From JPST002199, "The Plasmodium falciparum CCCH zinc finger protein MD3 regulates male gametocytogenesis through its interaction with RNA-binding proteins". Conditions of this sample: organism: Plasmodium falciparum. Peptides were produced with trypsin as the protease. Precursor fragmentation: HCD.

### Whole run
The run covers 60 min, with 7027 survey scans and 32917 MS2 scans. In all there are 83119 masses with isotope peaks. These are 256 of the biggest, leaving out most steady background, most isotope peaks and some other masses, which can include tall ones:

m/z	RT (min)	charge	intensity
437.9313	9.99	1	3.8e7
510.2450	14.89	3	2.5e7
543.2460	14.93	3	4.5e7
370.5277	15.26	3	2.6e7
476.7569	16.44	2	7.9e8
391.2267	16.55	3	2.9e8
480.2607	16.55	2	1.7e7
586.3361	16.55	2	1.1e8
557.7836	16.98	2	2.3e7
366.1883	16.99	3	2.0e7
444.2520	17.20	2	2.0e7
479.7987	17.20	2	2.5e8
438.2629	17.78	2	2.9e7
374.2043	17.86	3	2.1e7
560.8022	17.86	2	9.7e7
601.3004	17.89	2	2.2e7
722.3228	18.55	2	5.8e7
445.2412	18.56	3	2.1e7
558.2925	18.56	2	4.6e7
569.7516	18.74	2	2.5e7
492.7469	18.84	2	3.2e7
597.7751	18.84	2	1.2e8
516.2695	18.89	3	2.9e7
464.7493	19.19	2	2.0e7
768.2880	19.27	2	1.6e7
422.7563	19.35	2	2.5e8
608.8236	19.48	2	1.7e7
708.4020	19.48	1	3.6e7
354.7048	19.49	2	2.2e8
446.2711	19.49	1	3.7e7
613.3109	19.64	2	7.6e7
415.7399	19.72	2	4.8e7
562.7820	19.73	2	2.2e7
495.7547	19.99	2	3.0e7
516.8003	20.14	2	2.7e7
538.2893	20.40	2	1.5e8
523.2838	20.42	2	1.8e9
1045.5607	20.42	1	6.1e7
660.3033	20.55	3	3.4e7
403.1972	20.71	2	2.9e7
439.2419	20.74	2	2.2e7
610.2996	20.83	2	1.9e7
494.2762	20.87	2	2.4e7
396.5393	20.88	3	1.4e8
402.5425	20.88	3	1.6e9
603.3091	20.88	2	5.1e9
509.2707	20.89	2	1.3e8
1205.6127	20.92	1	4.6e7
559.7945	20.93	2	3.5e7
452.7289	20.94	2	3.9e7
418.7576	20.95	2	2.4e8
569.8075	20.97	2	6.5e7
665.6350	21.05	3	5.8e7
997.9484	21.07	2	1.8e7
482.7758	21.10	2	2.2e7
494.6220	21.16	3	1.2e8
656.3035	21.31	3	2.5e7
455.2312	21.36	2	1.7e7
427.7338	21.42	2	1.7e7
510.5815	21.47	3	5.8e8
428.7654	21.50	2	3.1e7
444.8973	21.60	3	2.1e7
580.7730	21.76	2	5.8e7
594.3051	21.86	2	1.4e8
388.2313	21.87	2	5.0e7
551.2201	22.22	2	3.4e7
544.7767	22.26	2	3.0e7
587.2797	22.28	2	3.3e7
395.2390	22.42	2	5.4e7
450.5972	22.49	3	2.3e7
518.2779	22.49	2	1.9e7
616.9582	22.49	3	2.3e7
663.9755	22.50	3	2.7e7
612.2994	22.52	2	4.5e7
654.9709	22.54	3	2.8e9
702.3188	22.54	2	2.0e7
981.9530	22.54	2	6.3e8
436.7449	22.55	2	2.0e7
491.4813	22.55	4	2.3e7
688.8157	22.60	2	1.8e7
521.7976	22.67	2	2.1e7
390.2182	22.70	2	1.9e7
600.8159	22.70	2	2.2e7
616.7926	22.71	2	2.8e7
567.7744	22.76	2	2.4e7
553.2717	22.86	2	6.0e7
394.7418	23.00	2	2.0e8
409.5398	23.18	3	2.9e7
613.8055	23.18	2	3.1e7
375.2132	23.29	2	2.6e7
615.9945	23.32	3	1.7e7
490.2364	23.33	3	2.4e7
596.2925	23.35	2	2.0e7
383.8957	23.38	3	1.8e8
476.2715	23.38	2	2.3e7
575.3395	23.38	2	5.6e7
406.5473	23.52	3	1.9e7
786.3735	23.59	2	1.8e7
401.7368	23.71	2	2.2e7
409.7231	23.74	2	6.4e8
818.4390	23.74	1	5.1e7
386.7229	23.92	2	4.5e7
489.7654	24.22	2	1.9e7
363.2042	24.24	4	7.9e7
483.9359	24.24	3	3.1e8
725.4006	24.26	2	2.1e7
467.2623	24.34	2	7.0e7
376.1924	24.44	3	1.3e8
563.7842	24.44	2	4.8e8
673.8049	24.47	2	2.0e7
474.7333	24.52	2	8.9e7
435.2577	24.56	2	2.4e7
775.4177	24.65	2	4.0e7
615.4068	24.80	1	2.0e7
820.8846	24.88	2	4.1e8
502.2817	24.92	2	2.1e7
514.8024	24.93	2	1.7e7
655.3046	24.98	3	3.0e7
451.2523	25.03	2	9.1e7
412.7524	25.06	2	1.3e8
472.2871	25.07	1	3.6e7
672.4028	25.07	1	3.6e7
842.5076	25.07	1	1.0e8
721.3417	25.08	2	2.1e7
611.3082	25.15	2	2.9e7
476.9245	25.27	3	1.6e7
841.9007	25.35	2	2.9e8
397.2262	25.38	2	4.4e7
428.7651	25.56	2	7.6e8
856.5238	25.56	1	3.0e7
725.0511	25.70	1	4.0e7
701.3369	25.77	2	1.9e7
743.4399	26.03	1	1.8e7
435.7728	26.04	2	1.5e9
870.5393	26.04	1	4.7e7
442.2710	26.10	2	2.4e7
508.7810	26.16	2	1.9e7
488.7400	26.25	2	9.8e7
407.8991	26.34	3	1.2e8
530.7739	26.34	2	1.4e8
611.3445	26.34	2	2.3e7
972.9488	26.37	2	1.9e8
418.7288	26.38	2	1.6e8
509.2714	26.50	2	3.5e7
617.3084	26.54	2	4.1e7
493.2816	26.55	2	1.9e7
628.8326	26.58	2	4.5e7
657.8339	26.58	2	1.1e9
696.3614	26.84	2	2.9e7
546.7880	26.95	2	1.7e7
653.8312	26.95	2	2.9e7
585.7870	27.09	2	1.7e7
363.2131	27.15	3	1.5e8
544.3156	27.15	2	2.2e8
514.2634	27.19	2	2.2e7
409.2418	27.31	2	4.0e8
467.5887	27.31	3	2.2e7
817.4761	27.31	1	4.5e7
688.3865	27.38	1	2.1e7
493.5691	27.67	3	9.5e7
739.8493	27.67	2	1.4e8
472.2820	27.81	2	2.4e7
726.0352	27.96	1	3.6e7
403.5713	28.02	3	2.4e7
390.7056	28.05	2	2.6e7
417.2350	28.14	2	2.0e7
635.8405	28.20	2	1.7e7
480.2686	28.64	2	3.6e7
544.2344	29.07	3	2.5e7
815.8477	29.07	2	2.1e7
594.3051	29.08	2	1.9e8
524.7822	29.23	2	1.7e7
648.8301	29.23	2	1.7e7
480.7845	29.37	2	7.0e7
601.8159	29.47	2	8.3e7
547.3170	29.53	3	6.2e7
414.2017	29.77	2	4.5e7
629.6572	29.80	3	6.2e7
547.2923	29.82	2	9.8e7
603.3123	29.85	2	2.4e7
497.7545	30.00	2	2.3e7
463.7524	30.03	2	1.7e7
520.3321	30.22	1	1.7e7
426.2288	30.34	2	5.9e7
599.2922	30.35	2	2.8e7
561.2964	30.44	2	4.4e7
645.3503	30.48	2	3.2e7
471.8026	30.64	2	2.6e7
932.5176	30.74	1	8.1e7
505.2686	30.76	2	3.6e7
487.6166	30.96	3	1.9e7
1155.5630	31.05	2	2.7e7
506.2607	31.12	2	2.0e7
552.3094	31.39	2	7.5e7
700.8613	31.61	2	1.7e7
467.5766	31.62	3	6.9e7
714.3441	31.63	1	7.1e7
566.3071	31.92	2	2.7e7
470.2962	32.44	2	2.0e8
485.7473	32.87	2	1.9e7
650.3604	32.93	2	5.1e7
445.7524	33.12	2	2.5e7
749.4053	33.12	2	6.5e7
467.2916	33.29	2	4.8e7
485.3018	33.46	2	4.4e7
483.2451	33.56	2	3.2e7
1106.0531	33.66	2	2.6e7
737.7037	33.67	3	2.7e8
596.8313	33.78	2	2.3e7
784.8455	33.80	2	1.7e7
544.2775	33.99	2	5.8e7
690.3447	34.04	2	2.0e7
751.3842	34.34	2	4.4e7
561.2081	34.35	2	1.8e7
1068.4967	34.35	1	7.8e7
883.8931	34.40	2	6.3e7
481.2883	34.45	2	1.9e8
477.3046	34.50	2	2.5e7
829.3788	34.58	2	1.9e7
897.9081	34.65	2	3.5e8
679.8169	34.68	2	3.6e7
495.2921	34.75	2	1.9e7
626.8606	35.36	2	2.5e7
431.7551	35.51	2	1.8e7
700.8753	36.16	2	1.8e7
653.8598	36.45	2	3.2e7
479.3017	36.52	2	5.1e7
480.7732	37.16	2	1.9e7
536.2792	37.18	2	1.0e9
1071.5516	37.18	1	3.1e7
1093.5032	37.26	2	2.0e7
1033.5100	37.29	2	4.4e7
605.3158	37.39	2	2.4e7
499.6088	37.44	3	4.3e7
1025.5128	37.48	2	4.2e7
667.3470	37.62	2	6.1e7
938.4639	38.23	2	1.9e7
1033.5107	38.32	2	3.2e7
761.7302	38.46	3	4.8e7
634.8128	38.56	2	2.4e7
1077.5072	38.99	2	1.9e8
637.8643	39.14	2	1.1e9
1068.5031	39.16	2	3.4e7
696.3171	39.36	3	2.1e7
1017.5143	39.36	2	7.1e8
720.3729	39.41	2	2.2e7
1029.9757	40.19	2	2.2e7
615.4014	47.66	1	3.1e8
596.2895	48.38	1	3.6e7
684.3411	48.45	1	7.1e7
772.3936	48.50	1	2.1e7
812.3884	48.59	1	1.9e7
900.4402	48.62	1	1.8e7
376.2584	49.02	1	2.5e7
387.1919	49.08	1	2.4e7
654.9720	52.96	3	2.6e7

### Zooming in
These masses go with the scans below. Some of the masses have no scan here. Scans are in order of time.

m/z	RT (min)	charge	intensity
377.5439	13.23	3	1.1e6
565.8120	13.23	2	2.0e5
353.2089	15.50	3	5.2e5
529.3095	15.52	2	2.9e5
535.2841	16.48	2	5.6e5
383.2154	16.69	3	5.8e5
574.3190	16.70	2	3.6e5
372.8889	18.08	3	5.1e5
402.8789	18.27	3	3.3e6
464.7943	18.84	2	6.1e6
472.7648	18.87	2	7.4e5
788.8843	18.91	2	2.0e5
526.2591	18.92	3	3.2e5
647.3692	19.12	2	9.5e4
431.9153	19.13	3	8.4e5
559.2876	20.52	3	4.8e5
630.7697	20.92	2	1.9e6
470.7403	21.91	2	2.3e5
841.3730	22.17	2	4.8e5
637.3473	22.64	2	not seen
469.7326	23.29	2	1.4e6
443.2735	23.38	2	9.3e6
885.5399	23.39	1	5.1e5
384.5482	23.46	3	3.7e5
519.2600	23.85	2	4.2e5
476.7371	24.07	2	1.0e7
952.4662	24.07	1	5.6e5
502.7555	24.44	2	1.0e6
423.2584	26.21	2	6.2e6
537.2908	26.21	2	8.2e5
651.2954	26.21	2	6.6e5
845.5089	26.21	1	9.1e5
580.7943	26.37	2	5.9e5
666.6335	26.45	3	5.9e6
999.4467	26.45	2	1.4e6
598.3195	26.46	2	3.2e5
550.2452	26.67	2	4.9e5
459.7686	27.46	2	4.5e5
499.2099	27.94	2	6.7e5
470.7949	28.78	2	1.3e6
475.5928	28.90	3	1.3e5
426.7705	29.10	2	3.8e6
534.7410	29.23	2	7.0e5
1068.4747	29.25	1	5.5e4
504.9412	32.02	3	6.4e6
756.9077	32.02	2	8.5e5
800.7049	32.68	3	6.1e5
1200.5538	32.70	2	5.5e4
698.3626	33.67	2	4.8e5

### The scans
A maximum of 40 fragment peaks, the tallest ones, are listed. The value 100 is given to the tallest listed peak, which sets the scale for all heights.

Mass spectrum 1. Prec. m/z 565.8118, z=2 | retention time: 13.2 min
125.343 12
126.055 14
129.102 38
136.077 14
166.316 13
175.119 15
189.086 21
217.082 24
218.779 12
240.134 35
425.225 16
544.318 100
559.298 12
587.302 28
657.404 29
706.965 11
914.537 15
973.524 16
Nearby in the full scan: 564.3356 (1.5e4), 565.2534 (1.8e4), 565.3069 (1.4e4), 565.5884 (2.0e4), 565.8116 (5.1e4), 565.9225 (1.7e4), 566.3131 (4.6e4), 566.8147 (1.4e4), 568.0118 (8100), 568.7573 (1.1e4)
Leading candidate: SEEKLPGSKR
Probability: 90%
Not ruled out: none
Fragment annotation:
m/z 175.119: y1
m/z 544.318: y5
m/z 657.404: y6
m/z 914.537: y8
m/z 217.082: b2
m/z 587.302: b5
m/z 189.086: a2

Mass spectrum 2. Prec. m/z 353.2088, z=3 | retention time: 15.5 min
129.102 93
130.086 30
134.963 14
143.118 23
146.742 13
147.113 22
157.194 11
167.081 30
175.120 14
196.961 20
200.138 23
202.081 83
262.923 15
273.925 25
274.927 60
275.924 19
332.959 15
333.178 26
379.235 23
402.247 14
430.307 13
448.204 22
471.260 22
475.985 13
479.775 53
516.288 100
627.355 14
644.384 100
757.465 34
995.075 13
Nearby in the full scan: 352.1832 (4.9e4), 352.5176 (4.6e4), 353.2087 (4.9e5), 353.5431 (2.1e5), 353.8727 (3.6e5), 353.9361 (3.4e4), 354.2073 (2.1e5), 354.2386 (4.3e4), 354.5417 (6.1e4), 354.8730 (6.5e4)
Leading candidate: VSNIKNNLR
Probability: 99%
Not ruled out: none
Fragment annotation:
m/z 175.120: y1
m/z 402.247: y3
m/z 516.288: y4
m/z 644.384: y5
m/z 757.465: y6
m/z 379.235: y6^2
m/z 479.775: y8^2
m/z 627.355: y5-NH3
m/z 471.260: y8-NH3^2

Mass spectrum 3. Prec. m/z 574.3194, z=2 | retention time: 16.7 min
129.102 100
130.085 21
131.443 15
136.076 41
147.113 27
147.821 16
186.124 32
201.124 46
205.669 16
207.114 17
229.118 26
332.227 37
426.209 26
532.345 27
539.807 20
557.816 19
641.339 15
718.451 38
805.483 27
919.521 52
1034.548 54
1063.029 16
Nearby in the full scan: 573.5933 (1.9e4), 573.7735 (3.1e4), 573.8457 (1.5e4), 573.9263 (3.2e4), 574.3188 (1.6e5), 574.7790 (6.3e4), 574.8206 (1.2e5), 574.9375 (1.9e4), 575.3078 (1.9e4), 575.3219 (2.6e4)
Leading candidate: IDNSSVSIGKK
Probability: 99%
Not ruled out: none
Fragment annotation:
m/z 147.113: y1
m/z 332.227: y3
m/z 532.345: y5
m/z 718.451: y7
m/z 805.483: y8
m/z 919.521: y9
m/z 1034.548: y10
m/z 229.118: b2
m/z 129.102: y1-H2O
m/z 130.085: y1-NH3
m/z 201.124: a2
m/z 186.124: int. GK

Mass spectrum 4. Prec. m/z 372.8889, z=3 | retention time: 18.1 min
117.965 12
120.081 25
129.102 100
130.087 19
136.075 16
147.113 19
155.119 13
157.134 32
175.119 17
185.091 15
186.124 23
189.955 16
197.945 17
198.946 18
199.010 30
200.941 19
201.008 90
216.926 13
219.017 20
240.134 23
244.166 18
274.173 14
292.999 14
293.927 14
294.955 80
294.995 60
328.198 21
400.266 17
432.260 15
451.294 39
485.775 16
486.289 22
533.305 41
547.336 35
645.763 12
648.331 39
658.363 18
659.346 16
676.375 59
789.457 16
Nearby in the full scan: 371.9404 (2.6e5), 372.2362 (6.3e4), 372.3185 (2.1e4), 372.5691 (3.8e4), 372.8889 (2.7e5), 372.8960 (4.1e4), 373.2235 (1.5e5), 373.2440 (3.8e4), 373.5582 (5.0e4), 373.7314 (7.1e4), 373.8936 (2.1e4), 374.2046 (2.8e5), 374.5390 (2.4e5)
Leading candidate: KQAIEFRPK
Probability: 99%
Not ruled out: none
Fragment annotation:
m/z 147.113: y1
m/z 244.166: y2
m/z 400.266: y3
m/z 547.336: y4
m/z 274.173: y4^2
m/z 676.375: y5
m/z 789.457: y6
m/z 328.198: b3
m/z 485.775: b8^2
m/z 129.102: y1-H2O
m/z 130.087: y1-NH3
m/z 658.363: y5-H2O
m/z 659.346: y5-NH3
m/z 240.134: b2-NH3
m/z 120.081: b2-H2O^2

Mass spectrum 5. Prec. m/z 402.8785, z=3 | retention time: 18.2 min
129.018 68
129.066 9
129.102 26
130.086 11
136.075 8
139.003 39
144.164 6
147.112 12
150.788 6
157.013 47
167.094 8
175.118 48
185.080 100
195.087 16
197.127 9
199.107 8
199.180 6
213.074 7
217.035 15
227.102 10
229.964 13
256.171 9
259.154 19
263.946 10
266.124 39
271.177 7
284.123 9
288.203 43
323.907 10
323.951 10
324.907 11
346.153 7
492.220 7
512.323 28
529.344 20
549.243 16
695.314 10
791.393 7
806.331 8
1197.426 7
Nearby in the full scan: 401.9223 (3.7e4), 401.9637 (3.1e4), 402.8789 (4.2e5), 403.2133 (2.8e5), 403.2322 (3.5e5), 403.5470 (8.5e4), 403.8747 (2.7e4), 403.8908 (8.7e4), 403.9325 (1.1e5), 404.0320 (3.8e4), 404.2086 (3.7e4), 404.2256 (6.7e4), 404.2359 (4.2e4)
Leading candidate: AGHPEGEQIIR
Probability: 99%
Not ruled out: none
Fragment annotation:
m/z 175.118: y1
m/z 288.203: y2
m/z 529.344: y4
m/z 129.066: b2
m/z 266.124: b3
m/z 492.220: b5
m/z 549.243: b6
m/z 271.177: y2-NH3
m/z 512.323: y4-NH3
m/z 284.123: int. PEG

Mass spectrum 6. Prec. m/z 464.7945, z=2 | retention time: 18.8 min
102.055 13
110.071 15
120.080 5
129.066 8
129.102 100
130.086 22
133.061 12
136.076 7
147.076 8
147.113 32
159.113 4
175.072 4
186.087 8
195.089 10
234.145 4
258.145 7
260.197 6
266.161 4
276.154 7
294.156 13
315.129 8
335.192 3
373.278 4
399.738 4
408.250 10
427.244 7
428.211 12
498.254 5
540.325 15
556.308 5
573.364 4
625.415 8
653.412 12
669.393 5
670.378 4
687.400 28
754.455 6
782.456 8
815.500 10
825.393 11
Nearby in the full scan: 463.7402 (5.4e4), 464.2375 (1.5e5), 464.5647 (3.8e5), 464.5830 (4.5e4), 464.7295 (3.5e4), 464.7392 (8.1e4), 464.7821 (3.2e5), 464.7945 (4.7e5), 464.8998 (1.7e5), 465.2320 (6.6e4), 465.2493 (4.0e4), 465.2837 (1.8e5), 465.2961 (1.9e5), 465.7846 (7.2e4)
Leading candidate: IKNAELIK
Probability: 99%
Not ruled out: none
Fragment annotation:
m/z 147.113: y1
m/z 260.197: y2
m/z 373.278: y3
m/z 573.364: y5
m/z 687.400: y6
m/z 815.500: y7
m/z 408.250: y7^2
m/z 556.308: b5
m/z 669.393: b6
m/z 129.102: y1-H2O
m/z 130.086: y1-NH3
m/z 670.378: y6-NH3
m/z 399.738: y7-NH3^2
m/z 315.129: int. NAE
m/z 428.211: int. NAEL
m/z 102.055: Imm-E

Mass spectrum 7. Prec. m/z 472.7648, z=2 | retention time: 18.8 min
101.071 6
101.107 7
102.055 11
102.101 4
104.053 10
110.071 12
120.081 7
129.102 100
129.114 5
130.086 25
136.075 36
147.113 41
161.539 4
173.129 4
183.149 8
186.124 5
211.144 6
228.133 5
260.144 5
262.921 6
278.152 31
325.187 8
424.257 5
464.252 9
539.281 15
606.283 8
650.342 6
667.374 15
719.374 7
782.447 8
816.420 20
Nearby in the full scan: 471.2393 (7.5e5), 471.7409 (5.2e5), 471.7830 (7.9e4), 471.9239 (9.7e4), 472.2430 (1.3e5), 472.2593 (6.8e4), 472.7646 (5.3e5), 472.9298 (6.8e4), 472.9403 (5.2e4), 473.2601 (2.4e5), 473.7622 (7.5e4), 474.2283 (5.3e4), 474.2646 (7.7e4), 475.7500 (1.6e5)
Leading candidate: KPLNVDMK
Probability: 99%
Not ruled out: none
Fragment annotation:
m/z 147.113: y1
m/z 278.152: y2
m/z 606.283: y5
m/z 719.374: y6
m/z 816.420: y7
m/z 667.374: b6
m/z 129.102: y1-H2O
m/z 130.086: y1-NH3
m/z 650.342: b6-NH3
m/z 325.187: b6-H2O^2
m/z 101.107: a1
m/z 464.252: precursor-NH3^2
m/z 183.149: int. PL-CO
m/z 211.144: int. PL
m/z 228.133: int. LN
m/z 539.281: int. PLNVD
m/z 104.053: Imm-M

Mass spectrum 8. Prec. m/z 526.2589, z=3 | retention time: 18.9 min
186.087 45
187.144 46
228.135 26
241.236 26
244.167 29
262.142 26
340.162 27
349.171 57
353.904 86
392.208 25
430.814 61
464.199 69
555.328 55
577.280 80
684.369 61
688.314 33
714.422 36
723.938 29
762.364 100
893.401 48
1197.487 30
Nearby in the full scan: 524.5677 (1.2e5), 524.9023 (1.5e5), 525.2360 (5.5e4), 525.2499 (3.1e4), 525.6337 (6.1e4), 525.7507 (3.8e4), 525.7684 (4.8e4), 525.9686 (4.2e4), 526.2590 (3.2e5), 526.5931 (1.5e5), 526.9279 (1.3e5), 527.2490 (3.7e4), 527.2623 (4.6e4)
Leading candidate: KQVQAEMGQIDSDK
Probability: 99%
Not ruled out: none
Fragment annotation:
m/z 262.142: y2
m/z 349.171: y3
m/z 464.199: y4
m/z 577.280: y5
m/z 762.364: y7
m/z 893.401: y8
m/z 555.328: b5
m/z 684.369: b6
m/z 688.314: y6-NH3
m/z 186.087: int. GQ
m/z 228.135: int. QV

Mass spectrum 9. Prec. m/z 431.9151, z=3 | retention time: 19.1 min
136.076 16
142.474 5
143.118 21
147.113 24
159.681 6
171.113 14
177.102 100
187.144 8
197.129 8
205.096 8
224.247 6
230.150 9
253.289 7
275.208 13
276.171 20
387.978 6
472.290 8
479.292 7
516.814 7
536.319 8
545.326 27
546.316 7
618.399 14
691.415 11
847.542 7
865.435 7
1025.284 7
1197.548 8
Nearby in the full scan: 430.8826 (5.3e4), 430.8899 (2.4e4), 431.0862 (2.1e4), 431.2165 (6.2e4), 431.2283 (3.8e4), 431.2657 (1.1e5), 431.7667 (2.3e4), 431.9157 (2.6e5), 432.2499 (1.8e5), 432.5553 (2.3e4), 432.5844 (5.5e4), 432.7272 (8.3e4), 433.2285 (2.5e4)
Leading candidate: GFGGQTKPVFKK
Probability: 99%
Not ruled out: none
Fragment annotation:
m/z 147.113: y1
m/z 275.208: y2
m/z 618.399: y5
m/z 847.542: y7
m/z 516.814: y9^2
m/z 545.326: y10^2
m/z 205.096: b2
m/z 536.319: y10-H2O^2
m/z 177.102: a2
m/z 197.129: int. PV
m/z 230.150: int. TK
m/z 276.171: int. FK
m/z 472.290: int. KPVF

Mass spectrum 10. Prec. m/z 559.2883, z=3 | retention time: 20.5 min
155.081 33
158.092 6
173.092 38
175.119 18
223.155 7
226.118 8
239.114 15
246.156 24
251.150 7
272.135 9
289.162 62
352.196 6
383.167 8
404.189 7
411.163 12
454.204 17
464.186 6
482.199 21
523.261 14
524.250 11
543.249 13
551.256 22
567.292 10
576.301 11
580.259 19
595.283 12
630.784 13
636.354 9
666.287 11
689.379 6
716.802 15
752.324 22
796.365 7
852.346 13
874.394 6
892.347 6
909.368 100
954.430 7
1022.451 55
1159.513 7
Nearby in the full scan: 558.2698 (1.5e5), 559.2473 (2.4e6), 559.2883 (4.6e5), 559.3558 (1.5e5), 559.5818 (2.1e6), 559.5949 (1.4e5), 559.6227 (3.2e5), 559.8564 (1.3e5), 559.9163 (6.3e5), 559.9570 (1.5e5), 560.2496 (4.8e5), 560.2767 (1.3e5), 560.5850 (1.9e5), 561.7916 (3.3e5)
Leading candidate: KTENQSGELLTQAEK
Probability: 60%
Not ruled out: none
Fragment annotation:
m/z 576.301: y5
m/z 689.379: y6
m/z 874.394: b8

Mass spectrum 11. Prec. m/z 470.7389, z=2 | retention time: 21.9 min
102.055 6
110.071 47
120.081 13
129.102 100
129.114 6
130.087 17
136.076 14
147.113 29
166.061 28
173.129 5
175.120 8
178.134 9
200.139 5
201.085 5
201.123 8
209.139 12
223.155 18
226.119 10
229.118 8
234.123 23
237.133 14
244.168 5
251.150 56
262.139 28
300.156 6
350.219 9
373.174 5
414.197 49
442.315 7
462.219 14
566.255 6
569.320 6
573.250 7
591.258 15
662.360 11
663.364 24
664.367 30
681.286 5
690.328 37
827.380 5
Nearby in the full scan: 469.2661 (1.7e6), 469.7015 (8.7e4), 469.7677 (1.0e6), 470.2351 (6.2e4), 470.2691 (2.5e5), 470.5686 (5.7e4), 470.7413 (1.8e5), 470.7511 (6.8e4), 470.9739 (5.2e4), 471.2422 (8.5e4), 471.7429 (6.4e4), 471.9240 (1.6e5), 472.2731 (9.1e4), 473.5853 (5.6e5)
Leading candidate: LHVEAEDK
Probability: 99%
Not ruled out: none
Fragment annotation:
m/z 147.113: y1
m/z 262.139: y2
m/z 462.219: y4
m/z 591.258: y5
m/z 690.328: y6
m/z 827.380: y7
m/z 414.197: y7^2
m/z 251.150: b2
m/z 350.219: b3
m/z 129.102: y1-H2O
m/z 130.087: y1-NH3
m/z 373.174: y3-H2O
m/z 573.250: y5-H2O
m/z 223.155: a2
m/z 201.085: int. EA
m/z 201.123: int. VE-CO
m/z 209.139: int. HV-CO
m/z 229.118: int. VE
m/z 237.133: int. HV
m/z 300.156: int. VEA
m/z 102.055: Imm-E
m/z 110.071: Imm-H

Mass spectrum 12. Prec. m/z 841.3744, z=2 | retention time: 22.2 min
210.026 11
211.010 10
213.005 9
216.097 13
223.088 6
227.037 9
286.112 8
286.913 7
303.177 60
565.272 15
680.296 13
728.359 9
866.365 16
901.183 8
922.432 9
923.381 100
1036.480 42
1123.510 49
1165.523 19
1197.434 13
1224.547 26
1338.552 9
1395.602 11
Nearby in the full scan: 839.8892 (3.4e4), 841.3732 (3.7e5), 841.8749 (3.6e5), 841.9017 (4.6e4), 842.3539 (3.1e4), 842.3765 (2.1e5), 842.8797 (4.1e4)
Leading candidate: ATNGNTSLGGEDFDQR
Probability: 99%
Not ruled out: none
Fragment annotation:
m/z 303.177: y2
m/z 565.272: y4
m/z 680.296: y5
m/z 866.365: y7
m/z 923.381: y8
m/z 1036.480: y9
m/z 1123.510: y10
m/z 1224.547: y11
m/z 1395.602: y13
m/z 216.097: int. TN
m/z 286.112: int. NGN

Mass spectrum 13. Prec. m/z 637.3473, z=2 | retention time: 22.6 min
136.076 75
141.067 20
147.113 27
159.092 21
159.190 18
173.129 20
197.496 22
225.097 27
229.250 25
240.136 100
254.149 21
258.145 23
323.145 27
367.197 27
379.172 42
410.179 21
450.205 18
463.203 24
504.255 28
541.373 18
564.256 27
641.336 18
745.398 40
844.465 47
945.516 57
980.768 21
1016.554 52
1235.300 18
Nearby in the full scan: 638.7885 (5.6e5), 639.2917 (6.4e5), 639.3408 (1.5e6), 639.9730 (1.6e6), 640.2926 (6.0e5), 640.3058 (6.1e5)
Leading candidate: GTVATVIQHGYK
Probability: 99%
Not ruled out: none
Fragment annotation:
m/z 147.113: y1
m/z 367.197: y3
m/z 504.255: y4
m/z 745.398: y6
m/z 844.465: y7
m/z 945.516: y8
m/z 1016.554: y9
m/z 258.145: b3
m/z 141.067: b2-H2O
m/z 240.136: b3-H2O
m/z 323.145: int. QHG
m/z 136.076: Imm-Y

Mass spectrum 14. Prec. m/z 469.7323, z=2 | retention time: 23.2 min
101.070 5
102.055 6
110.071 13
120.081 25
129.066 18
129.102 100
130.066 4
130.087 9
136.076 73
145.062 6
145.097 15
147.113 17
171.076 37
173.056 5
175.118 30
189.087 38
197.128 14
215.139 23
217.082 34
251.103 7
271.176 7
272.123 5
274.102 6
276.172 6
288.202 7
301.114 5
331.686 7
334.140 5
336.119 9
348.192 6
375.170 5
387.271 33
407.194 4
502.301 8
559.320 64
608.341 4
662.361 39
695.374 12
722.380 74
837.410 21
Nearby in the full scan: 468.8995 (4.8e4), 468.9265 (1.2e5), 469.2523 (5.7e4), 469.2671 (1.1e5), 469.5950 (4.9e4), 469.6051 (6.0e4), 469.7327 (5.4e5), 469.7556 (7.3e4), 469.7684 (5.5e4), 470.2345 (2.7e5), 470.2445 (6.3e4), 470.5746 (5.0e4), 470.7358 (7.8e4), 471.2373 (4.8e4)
Leading candidate: TDYGDVIR
Probability: 99%
Not ruled out: none
Fragment annotation:
m/z 175.118: y1
m/z 288.202: y2
m/z 387.271: y3
m/z 502.301: y4
m/z 559.320: y5
m/z 722.380: y6
m/z 837.410: y7
m/z 217.082: b2
m/z 271.176: y2-NH3
m/z 189.087: a2
m/z 145.062: int. GD-CO
m/z 173.056: int. GD
m/z 272.123: int. GDV
m/z 336.119: int. DYG
m/z 136.076: Imm-Y

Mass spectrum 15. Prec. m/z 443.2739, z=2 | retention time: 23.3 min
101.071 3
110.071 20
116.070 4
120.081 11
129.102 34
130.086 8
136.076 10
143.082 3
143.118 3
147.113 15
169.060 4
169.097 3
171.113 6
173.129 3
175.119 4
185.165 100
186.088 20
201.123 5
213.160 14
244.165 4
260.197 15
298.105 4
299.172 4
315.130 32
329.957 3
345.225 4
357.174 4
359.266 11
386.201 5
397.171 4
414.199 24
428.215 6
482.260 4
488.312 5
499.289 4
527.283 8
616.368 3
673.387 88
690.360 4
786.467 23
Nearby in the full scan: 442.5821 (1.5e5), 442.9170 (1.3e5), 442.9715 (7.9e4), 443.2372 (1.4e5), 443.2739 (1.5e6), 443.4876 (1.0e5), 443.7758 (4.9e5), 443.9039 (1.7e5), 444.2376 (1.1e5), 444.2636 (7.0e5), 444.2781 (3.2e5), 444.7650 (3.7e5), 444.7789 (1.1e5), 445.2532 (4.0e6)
Leading candidate: VIGQEVIK
Probability: 99%
Not ruled out: none
Fragment annotation:
m/z 147.113: y1
m/z 260.197: y2
m/z 359.266: y3
m/z 488.312: y4
m/z 616.368: y5
m/z 673.387: y6
m/z 786.467: y7
m/z 213.160: b2
m/z 527.283: b5
m/z 129.102: y1-H2O
m/z 130.086: y1-NH3
m/z 185.165: a2
m/z 499.289: a5
m/z 143.118: int. IG-CO
m/z 171.113: int. IG
m/z 186.088: int. GQ
m/z 299.172: int. IGQ
m/z 315.130: int. GQE
m/z 414.199: int. GQEV
m/z 428.215: int. IGQE
m/z 101.071: Imm-Q

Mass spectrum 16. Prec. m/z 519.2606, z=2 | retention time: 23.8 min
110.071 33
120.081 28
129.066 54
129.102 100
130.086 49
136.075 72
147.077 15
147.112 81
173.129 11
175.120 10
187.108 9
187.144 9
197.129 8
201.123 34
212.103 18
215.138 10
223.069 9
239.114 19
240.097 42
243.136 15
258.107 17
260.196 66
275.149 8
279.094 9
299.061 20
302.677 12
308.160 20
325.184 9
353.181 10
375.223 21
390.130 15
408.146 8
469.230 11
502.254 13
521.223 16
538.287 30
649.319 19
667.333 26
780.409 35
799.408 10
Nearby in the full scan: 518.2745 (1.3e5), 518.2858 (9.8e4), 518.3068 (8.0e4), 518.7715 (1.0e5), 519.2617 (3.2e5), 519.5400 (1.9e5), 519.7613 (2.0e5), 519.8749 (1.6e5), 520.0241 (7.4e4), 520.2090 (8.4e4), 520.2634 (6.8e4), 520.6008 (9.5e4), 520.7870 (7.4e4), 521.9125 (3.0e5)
Leading candidate: EQIEYDIK
Probability: 99%
Not ruled out: none
Fragment annotation:
m/z 147.112: y1
m/z 260.196: y2
m/z 375.223: y3
m/z 538.287: y4
m/z 667.333: y5
m/z 780.409: y6
m/z 258.107: b2
m/z 129.102: y1-H2O
m/z 130.086: y1-NH3
m/z 649.319: y5-H2O
m/z 240.097: b2-H2O
m/z 353.181: b3-H2O
m/z 215.138: int. IE-CO
m/z 243.136: int. IE
m/z 521.223: int. IEYD
m/z 136.075: Imm-Y

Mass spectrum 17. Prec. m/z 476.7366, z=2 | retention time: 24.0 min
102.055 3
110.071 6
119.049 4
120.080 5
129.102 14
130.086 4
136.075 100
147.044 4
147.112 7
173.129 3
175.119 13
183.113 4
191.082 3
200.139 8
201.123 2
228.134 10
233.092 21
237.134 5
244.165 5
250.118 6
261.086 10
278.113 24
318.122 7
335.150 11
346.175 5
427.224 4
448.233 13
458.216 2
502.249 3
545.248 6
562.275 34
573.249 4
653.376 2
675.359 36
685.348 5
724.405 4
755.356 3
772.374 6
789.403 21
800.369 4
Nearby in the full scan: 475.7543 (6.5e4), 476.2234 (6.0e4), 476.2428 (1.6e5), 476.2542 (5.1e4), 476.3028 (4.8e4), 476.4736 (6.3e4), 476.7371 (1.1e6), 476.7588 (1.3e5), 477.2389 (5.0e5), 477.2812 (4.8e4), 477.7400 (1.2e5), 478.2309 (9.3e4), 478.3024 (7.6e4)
Leading candidate: YNINIC[+57.0215]R
Probability: 99%
Not ruled out: none
Fragment annotation:
m/z 175.119: y1
m/z 335.150: y2
m/z 448.233: y3
m/z 562.275: y4
m/z 675.359: y5
m/z 789.403: y6
m/z 278.113: b2
m/z 318.122: y2-NH3
m/z 545.248: y4-NH3
m/z 772.374: y6-NH3
m/z 261.086: b2-NH3
m/z 250.118: a2
m/z 200.139: int. NI-CO
m/z 228.134: int. NI
m/z 136.075: Imm-Y

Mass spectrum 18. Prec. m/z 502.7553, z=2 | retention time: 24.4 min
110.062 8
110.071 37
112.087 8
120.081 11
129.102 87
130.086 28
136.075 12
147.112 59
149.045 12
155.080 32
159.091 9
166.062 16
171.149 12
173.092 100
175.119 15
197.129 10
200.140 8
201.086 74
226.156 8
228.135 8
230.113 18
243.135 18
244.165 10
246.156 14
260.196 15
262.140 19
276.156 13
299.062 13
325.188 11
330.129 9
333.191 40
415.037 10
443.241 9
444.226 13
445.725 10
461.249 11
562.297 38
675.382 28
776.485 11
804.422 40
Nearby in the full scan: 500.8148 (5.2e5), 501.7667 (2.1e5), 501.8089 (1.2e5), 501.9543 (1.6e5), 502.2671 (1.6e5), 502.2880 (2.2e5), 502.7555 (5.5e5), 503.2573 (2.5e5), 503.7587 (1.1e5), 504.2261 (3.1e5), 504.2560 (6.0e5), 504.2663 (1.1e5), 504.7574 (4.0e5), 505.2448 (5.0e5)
Leading candidate: AEELTQWK
Probability: 99%
Not ruled out: none
Fragment annotation:
m/z 147.112: y1
m/z 333.191: y2
m/z 461.249: y3
m/z 562.297: y4
m/z 675.382: y5
m/z 804.422: y6
m/z 201.086: b2
m/z 330.129: b3
m/z 129.102: y1-H2O
m/z 130.086: y1-NH3
m/z 443.241: y3-H2O
m/z 444.226: y3-NH3
m/z 173.092: a2
m/z 230.113: int. TQ
m/z 243.135: int. EL
m/z 159.091: Imm-W

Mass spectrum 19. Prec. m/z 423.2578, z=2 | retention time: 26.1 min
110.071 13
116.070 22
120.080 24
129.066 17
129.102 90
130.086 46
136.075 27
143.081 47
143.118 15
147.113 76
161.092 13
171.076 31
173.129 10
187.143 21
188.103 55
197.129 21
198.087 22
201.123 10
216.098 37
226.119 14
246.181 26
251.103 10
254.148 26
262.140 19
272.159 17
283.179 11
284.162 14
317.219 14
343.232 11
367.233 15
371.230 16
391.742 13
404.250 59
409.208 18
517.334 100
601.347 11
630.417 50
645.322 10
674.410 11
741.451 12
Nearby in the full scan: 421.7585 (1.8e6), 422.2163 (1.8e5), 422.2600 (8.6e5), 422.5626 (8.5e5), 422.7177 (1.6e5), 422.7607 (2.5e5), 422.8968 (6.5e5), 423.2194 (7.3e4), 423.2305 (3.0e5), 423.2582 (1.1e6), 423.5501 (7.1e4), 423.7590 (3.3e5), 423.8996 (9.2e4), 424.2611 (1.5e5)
Leading candidate: NTILSAVK
Probability: 99%
Not ruled out: none
Fragment annotation:
m/z 147.113: y1
m/z 246.181: y2
m/z 317.219: y3
m/z 404.250: y4
m/z 517.334: y5
m/z 630.417: y6
m/z 216.098: b2
m/z 129.102: y1-H2O
m/z 130.086: y1-NH3
m/z 198.087: b2-H2O
m/z 188.103: a2
m/z 173.129: int. LS-CO
m/z 201.123: int. LS
m/z 254.148: int. LSA-H2O
m/z 272.159: int. LSA
m/z 371.230: int. LSAV

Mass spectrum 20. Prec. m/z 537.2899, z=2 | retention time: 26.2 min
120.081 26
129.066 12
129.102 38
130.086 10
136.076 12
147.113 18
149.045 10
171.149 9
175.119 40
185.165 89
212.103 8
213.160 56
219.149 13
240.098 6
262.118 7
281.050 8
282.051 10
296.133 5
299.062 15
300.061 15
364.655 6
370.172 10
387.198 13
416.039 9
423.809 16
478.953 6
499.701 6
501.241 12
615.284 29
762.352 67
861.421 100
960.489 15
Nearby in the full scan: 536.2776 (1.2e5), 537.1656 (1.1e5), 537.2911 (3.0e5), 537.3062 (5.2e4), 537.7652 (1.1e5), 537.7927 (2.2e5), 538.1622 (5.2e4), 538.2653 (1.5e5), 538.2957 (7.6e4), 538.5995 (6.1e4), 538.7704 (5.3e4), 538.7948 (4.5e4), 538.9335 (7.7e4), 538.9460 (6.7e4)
Leading candidate: IVVFNNPDR
Probability: 99%
Not ruled out: none
Fragment annotation:
m/z 175.119: y1
m/z 387.198: y3
m/z 501.241: y4
m/z 615.284: y5
m/z 762.352: y6
m/z 861.421: y7
m/z 960.489: y8
m/z 213.160: b2
m/z 370.172: y3-NH3
m/z 185.165: a2
m/z 212.103: int. NP
m/z 262.118: int. FN
m/z 120.081: Imm-F

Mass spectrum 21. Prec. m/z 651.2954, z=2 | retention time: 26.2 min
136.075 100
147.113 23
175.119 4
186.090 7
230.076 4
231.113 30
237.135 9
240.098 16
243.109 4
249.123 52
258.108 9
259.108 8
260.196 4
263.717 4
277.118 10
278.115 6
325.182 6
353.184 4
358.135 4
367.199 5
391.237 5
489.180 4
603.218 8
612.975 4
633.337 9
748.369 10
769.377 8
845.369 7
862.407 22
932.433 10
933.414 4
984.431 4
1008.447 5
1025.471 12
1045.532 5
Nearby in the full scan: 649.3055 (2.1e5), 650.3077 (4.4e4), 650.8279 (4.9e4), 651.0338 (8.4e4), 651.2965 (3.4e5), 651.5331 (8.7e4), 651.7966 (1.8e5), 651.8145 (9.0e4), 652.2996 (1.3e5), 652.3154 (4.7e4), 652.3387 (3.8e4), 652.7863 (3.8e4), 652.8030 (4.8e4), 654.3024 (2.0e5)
Leading candidate: EFYNDNQMIK
Probability: 99%
Not ruled out: none
Fragment annotation:
m/z 147.113: y1
m/z 260.196: y2
m/z 391.237: y3
m/z 633.337: y5
m/z 748.369: y6
m/z 862.407: y7
m/z 1025.471: y8
m/z 277.118: b2
m/z 1008.447: y8-NH3
m/z 259.108: b2-H2O
m/z 249.123: a2
m/z 230.076: int. ND
m/z 243.109: int. NQ
m/z 278.115: int. YN
m/z 358.135: int. DNQ
m/z 136.075: Imm-Y

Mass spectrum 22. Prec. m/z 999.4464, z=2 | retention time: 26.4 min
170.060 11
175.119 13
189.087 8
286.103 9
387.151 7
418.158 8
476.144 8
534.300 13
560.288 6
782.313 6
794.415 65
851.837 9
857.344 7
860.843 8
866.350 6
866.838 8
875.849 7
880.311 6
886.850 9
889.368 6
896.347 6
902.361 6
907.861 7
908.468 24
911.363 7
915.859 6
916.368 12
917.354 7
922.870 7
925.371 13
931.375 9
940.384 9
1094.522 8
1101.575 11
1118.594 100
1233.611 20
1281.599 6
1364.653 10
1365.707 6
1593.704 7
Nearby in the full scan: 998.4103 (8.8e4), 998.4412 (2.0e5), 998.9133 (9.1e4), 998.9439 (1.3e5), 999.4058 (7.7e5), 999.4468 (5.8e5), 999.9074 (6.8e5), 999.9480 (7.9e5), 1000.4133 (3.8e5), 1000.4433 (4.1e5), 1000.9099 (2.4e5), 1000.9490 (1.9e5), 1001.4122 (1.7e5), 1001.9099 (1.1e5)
Leading candidate: DTSTNDMDPLNPYGSSKR
Probability: 90%
Not ruled out: none
Fragment annotation:
m/z 175.119: y1
m/z 534.300: y5
m/z 794.415: y7
m/z 908.468: y8
m/z 1118.594: y10
m/z 1233.611: y11
m/z 1364.653: y12
m/z 1593.704: y14
m/z 880.311: b8
m/z 1101.575: y10-NH3
m/z 286.103: b3-H2O
m/z 387.151: b4-H2O
m/z 189.087: a2
m/z 418.158: int. STND
m/z 476.144: int. NDMD

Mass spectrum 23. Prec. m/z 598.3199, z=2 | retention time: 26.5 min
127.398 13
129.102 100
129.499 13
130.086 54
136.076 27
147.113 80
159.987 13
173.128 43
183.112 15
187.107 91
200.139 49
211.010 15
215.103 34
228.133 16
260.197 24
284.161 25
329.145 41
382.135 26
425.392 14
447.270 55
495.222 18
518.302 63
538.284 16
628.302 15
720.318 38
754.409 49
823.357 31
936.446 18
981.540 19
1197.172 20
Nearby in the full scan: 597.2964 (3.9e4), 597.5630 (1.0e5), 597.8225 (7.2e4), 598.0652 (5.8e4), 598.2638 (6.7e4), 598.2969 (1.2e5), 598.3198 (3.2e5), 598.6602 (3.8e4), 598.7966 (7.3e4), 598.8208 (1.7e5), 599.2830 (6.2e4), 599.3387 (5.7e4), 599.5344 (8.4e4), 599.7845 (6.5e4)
Leading candidate: DVNIHEDIIK
Probability: 99%
Not ruled out: none
Fragment annotation:
m/z 147.113: y1
m/z 260.197: y2
m/z 754.409: y6
m/z 981.540: y8
m/z 215.103: b2
m/z 329.145: b3
m/z 823.357: b7
m/z 936.446: b8
m/z 129.102: y1-H2O
m/z 130.086: y1-NH3
m/z 187.107: a2
m/z 200.139: int. NI-CO
m/z 228.133: int. NI
m/z 382.135: int. HED
m/z 495.222: int. IHED

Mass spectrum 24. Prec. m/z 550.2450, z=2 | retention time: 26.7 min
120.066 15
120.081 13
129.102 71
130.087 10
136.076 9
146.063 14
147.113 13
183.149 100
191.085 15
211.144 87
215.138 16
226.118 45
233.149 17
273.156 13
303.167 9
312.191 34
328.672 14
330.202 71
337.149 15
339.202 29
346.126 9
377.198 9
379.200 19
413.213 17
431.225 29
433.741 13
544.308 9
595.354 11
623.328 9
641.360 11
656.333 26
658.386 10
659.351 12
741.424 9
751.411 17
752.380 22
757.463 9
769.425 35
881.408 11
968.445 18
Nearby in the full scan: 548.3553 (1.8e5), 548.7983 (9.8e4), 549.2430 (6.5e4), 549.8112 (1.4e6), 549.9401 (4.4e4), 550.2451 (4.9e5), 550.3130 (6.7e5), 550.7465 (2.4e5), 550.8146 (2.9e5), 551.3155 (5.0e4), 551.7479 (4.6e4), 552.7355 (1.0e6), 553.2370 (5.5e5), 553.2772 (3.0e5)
Leading candidate: MSEEMITMK
Probability: 90%
Not ruled out: none
Fragment annotation:
m/z 147.113: y1
m/z 379.200: y3
m/z 623.328: y5
m/z 752.380: y6
m/z 881.408: y7
m/z 968.445: y8
m/z 129.102: y1-H2O
m/z 130.087: y1-NH3
m/z 303.167: y5-H2O^2
m/z 191.085: a2

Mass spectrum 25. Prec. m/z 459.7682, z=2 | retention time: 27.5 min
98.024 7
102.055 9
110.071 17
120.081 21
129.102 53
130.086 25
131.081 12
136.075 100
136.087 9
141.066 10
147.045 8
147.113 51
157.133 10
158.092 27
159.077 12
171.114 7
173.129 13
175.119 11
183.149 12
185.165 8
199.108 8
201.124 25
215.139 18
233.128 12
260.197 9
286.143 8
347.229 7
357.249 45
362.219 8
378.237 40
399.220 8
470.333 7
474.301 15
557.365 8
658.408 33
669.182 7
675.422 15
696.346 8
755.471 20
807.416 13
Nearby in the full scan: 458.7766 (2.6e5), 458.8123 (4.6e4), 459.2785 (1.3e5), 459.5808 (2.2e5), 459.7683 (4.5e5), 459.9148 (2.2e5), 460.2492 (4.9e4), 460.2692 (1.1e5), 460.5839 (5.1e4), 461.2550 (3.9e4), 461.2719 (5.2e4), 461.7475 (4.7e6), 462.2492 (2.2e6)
Leading candidate: YPTSIPIK
Probability: 99%
Not ruled out: none
Fragment annotation:
m/z 147.113: y1
m/z 260.197: y2
m/z 357.249: y3
m/z 470.333: y4
m/z 557.365: y5
m/z 658.408: y6
m/z 755.471: y7
m/z 378.237: y7^2
m/z 129.102: y1-H2O
m/z 130.086: y1-NH3
m/z 233.128: a2
m/z 171.114: int. PT-CO
m/z 173.129: int. SI-CO
m/z 199.108: int. PT
m/z 201.124: int. SI
m/z 136.075: Imm-Y

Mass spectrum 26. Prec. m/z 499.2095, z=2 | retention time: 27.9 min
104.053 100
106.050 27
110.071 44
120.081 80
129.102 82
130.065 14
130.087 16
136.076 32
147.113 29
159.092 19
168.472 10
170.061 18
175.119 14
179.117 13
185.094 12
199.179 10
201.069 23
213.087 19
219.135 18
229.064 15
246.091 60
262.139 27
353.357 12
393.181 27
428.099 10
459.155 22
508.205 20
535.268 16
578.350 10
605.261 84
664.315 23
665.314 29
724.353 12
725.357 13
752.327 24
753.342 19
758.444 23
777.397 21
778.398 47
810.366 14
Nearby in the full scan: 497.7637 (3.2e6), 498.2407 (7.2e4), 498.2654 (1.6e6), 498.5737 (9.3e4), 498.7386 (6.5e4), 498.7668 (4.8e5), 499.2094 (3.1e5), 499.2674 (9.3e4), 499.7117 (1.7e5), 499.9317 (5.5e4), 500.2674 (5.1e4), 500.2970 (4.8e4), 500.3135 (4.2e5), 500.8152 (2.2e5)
Leading candidate: MNFPDMDK
Probability: 99%
Not ruled out: none
Fragment annotation:
m/z 147.113: y1
m/z 262.139: y2
m/z 393.181: y3
m/z 508.205: y4
m/z 605.261: y5
m/z 752.327: y6
m/z 246.091: b2
m/z 129.102: y1-H2O
m/z 130.087: y1-NH3
m/z 229.064: b2-NH3
m/z 185.094: int. PD-CO
m/z 213.087: int. PD
m/z 459.155: int. PDMD
m/z 104.053: Imm-M
m/z 120.081: Imm-F

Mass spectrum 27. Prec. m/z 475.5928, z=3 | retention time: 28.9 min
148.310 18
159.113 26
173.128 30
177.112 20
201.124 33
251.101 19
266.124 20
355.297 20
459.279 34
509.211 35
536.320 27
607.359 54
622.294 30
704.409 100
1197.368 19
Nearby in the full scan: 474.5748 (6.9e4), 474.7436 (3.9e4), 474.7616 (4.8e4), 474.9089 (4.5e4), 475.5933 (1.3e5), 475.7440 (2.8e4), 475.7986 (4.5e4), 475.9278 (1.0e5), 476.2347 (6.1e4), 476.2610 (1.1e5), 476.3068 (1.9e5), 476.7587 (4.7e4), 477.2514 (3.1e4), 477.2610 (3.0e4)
Leading candidate: ADHQGIVPAVYVR
Probability: 90%
Not ruled out: none
Fragment annotation:
m/z 536.320: y4
m/z 607.359: y5
m/z 704.409: y6
m/z 509.211: b5
m/z 622.294: b6
m/z 266.124: int. HQ

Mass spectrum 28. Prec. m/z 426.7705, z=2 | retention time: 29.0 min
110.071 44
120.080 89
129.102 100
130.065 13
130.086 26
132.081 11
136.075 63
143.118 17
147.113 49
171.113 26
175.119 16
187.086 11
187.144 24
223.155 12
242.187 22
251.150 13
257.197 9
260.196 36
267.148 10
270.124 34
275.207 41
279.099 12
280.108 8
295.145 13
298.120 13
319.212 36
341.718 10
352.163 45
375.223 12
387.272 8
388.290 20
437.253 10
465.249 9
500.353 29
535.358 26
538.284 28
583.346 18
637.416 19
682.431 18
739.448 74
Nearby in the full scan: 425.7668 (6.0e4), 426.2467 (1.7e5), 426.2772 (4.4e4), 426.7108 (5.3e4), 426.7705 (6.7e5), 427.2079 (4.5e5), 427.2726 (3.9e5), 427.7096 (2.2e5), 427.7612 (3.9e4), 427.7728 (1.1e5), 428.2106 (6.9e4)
Leading candidate: LGFFIKK
Probability: 99%
Not ruled out: none
Fragment annotation:
m/z 147.113: y1
m/z 275.207: y2
m/z 388.290: y3
m/z 535.358: y4
m/z 682.431: y5
m/z 341.718: y5^2
m/z 739.448: y6
m/z 171.113: b2
m/z 465.249: b4
m/z 129.102: y1-H2O
m/z 130.086: y1-NH3
m/z 257.197: y2-H2O
m/z 143.118: a2
m/z 437.253: a4
m/z 352.163: int. GFF
m/z 120.080: Imm-F

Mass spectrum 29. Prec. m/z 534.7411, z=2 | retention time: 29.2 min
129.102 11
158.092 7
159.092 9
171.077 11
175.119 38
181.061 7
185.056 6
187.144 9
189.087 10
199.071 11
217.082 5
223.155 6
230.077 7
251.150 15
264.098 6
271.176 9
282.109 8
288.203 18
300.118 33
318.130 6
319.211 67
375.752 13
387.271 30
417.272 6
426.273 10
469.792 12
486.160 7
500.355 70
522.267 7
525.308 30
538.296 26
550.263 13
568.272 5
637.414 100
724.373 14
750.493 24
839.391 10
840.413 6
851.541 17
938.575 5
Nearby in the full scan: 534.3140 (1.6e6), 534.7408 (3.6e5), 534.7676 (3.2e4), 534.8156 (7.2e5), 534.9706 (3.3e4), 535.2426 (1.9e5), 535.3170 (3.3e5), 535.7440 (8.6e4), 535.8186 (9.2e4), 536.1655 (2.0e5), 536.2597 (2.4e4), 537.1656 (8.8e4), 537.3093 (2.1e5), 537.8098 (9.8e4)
Leading candidate: DNDWSYLR
Probability: 99%
Not ruled out: none
Fragment annotation:
m/z 175.119: y1
m/z 288.203: y2
m/z 538.296: y4
m/z 724.373: y5
m/z 839.391: y6
m/z 230.077: b2
m/z 158.092: y1-NH3
m/z 271.176: y2-NH3
m/z 159.092: Imm-W

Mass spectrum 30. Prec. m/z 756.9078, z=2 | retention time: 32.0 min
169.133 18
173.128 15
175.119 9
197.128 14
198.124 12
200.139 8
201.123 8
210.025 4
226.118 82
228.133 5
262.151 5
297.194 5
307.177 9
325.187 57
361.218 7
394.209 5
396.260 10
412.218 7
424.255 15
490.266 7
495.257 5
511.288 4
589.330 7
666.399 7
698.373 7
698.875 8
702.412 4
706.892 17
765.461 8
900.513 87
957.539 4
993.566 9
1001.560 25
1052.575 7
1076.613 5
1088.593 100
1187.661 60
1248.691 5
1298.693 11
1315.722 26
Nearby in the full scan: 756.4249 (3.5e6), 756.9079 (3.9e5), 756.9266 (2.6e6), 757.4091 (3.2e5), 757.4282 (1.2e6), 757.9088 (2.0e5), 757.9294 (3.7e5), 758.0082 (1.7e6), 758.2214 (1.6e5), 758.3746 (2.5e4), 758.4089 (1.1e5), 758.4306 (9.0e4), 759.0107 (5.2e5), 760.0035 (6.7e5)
Leading candidate: TVTAM[+15.9949]DIVYSLKR
Probability: 90%
Not ruled out: none
Fragment annotation:
m/z 175.119: y1
m/z 666.399: y5
m/z 765.461: y6
m/z 993.566: y8
m/z 201.123: b2
m/z 1076.613: y9-CH4SO
m/z 1248.691: y11-CH4SO
m/z 173.128: a2
Likely co-fragmented peptide: VPQVSTPTLVEVSR/2 at m/z 756.43, with b2 197.128, y2 262.151, b3 325.187, y3 361.218, b4 424.255, b5 511.288, y5 589.330, y6 702.412, y8 900.513, y9 1001.560, y10 1088.593, y11 1187.661, y12 1315.722

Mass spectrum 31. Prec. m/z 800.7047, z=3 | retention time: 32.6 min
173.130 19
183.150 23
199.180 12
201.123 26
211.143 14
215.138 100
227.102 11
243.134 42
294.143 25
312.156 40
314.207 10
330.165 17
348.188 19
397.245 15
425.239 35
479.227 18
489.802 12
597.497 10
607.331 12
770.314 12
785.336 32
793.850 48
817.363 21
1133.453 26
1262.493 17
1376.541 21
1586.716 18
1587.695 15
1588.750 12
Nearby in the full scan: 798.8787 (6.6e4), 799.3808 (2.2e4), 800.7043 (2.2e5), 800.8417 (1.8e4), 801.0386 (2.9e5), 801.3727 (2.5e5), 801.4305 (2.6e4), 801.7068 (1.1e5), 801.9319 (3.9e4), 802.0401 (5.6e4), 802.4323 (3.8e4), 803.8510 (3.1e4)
Leading candidate: EISLLEEPLNENSDSHNMSNK
Probability: 90%
Not ruled out: none
Fragment annotation:
m/z 348.188: y3
m/z 479.227: y4
m/z 817.363: y7
m/z 1133.453: y10
m/z 1262.493: y11
m/z 1376.541: y12
m/z 1586.716: y14
m/z 793.850: y14^2
m/z 243.134: b2
m/z 330.165: b3
m/z 785.336: y14-NH3^2
m/z 312.156: b3-H2O
m/z 425.239: b4-H2O
m/z 215.138: a2
m/z 173.130: int. IS-CO
m/z 183.150: int. PL-CO
m/z 201.123: int. IS
m/z 211.143: int. PL
m/z 227.102: int. EP
m/z 314.207: int. ISL

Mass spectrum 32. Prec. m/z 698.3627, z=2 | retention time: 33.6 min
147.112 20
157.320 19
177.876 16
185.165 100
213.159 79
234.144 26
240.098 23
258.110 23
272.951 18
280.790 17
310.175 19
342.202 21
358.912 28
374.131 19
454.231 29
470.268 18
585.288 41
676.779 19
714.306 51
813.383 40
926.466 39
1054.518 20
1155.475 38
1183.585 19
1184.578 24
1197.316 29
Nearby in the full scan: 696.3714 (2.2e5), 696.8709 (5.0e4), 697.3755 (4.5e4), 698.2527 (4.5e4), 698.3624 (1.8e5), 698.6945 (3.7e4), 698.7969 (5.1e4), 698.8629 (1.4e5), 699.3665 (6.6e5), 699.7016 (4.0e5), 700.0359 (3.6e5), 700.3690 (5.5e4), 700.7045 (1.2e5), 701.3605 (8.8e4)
Leading candidate: LVEQLVEMGYSK
Probability: 99%
Not ruled out: none
Fragment annotation:
m/z 147.112: y1
m/z 234.144: y2
m/z 454.231: y4
m/z 714.306: y6
m/z 813.383: y7
m/z 926.466: y8
m/z 1054.518: y9
m/z 1183.585: y10
m/z 213.159: b2
m/z 342.202: b3
m/z 470.268: b4
m/z 185.165: a2
m/z 240.098: int. EQ-H2O
m/z 258.110: int. EQ

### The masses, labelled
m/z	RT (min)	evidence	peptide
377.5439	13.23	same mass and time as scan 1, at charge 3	SEEKLPGSKR
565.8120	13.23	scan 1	SEEKLPGSKR
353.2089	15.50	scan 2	VSNIKNNLR
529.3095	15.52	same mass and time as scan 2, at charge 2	VSNIKNNLR
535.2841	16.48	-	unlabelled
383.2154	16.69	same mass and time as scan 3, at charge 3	IDNSSVSIGKK
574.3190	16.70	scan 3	IDNSSVSIGKK
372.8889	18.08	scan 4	KQAIEFRPK
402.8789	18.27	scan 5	AGHPEGEQIIR
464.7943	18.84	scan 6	IKNAELIK
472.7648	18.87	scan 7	KPLNVDMK
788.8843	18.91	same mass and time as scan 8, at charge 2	KQVQAEMGQIDSDK
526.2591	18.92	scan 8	KQVQAEMGQIDSDK
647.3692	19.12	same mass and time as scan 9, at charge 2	GFGGQTKPVFKK
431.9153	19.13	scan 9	GFGGQTKPVFKK
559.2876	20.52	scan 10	KTENQSGELLTQAEK (uncertain)
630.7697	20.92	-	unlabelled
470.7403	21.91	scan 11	LHVEAEDK
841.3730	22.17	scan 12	ATNGNTSLGGEDFDQR
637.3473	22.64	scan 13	GTVATVIQHGYK
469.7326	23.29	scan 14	TDYGDVIR
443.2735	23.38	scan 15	VIGQEVIK
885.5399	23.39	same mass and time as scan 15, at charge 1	VIGQEVIK
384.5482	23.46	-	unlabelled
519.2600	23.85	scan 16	EQIEYDIK
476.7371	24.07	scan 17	YNINIC[+57.0215]R
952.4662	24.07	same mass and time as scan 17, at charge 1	YNINIC[+57.0215]R
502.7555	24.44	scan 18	AEELTQWK
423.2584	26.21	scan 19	NTILSAVK
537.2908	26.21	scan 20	IVVFNNPDR
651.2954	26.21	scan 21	EFYNDNQMIK
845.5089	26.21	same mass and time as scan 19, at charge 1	NTILSAVK
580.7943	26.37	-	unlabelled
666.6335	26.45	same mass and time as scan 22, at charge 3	DTSTNDMDPLNPYGSSKR
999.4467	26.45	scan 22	DTSTNDMDPLNPYGSSKR
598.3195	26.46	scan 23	DVNIHEDIIK
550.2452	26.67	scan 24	MSEEMITMK
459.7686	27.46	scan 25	YPTSIPIK
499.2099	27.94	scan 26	MNFPDMDK
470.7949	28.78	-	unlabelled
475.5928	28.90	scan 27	ADHQGIVPAVYVR
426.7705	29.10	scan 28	LGFFIKK
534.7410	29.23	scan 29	DNDWSYLR
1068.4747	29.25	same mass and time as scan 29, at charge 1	DNDWSYLR
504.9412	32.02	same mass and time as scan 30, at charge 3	TVTAM[+15.9949]DIVYSLKR
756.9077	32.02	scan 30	TVTAM[+15.9949]DIVYSLKR
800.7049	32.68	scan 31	EISLLEEPLNENSDSHNMSNK
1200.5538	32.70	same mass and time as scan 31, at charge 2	EISLLEEPLNENSDSHNMSNK
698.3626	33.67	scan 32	LVEQLVEMGYSK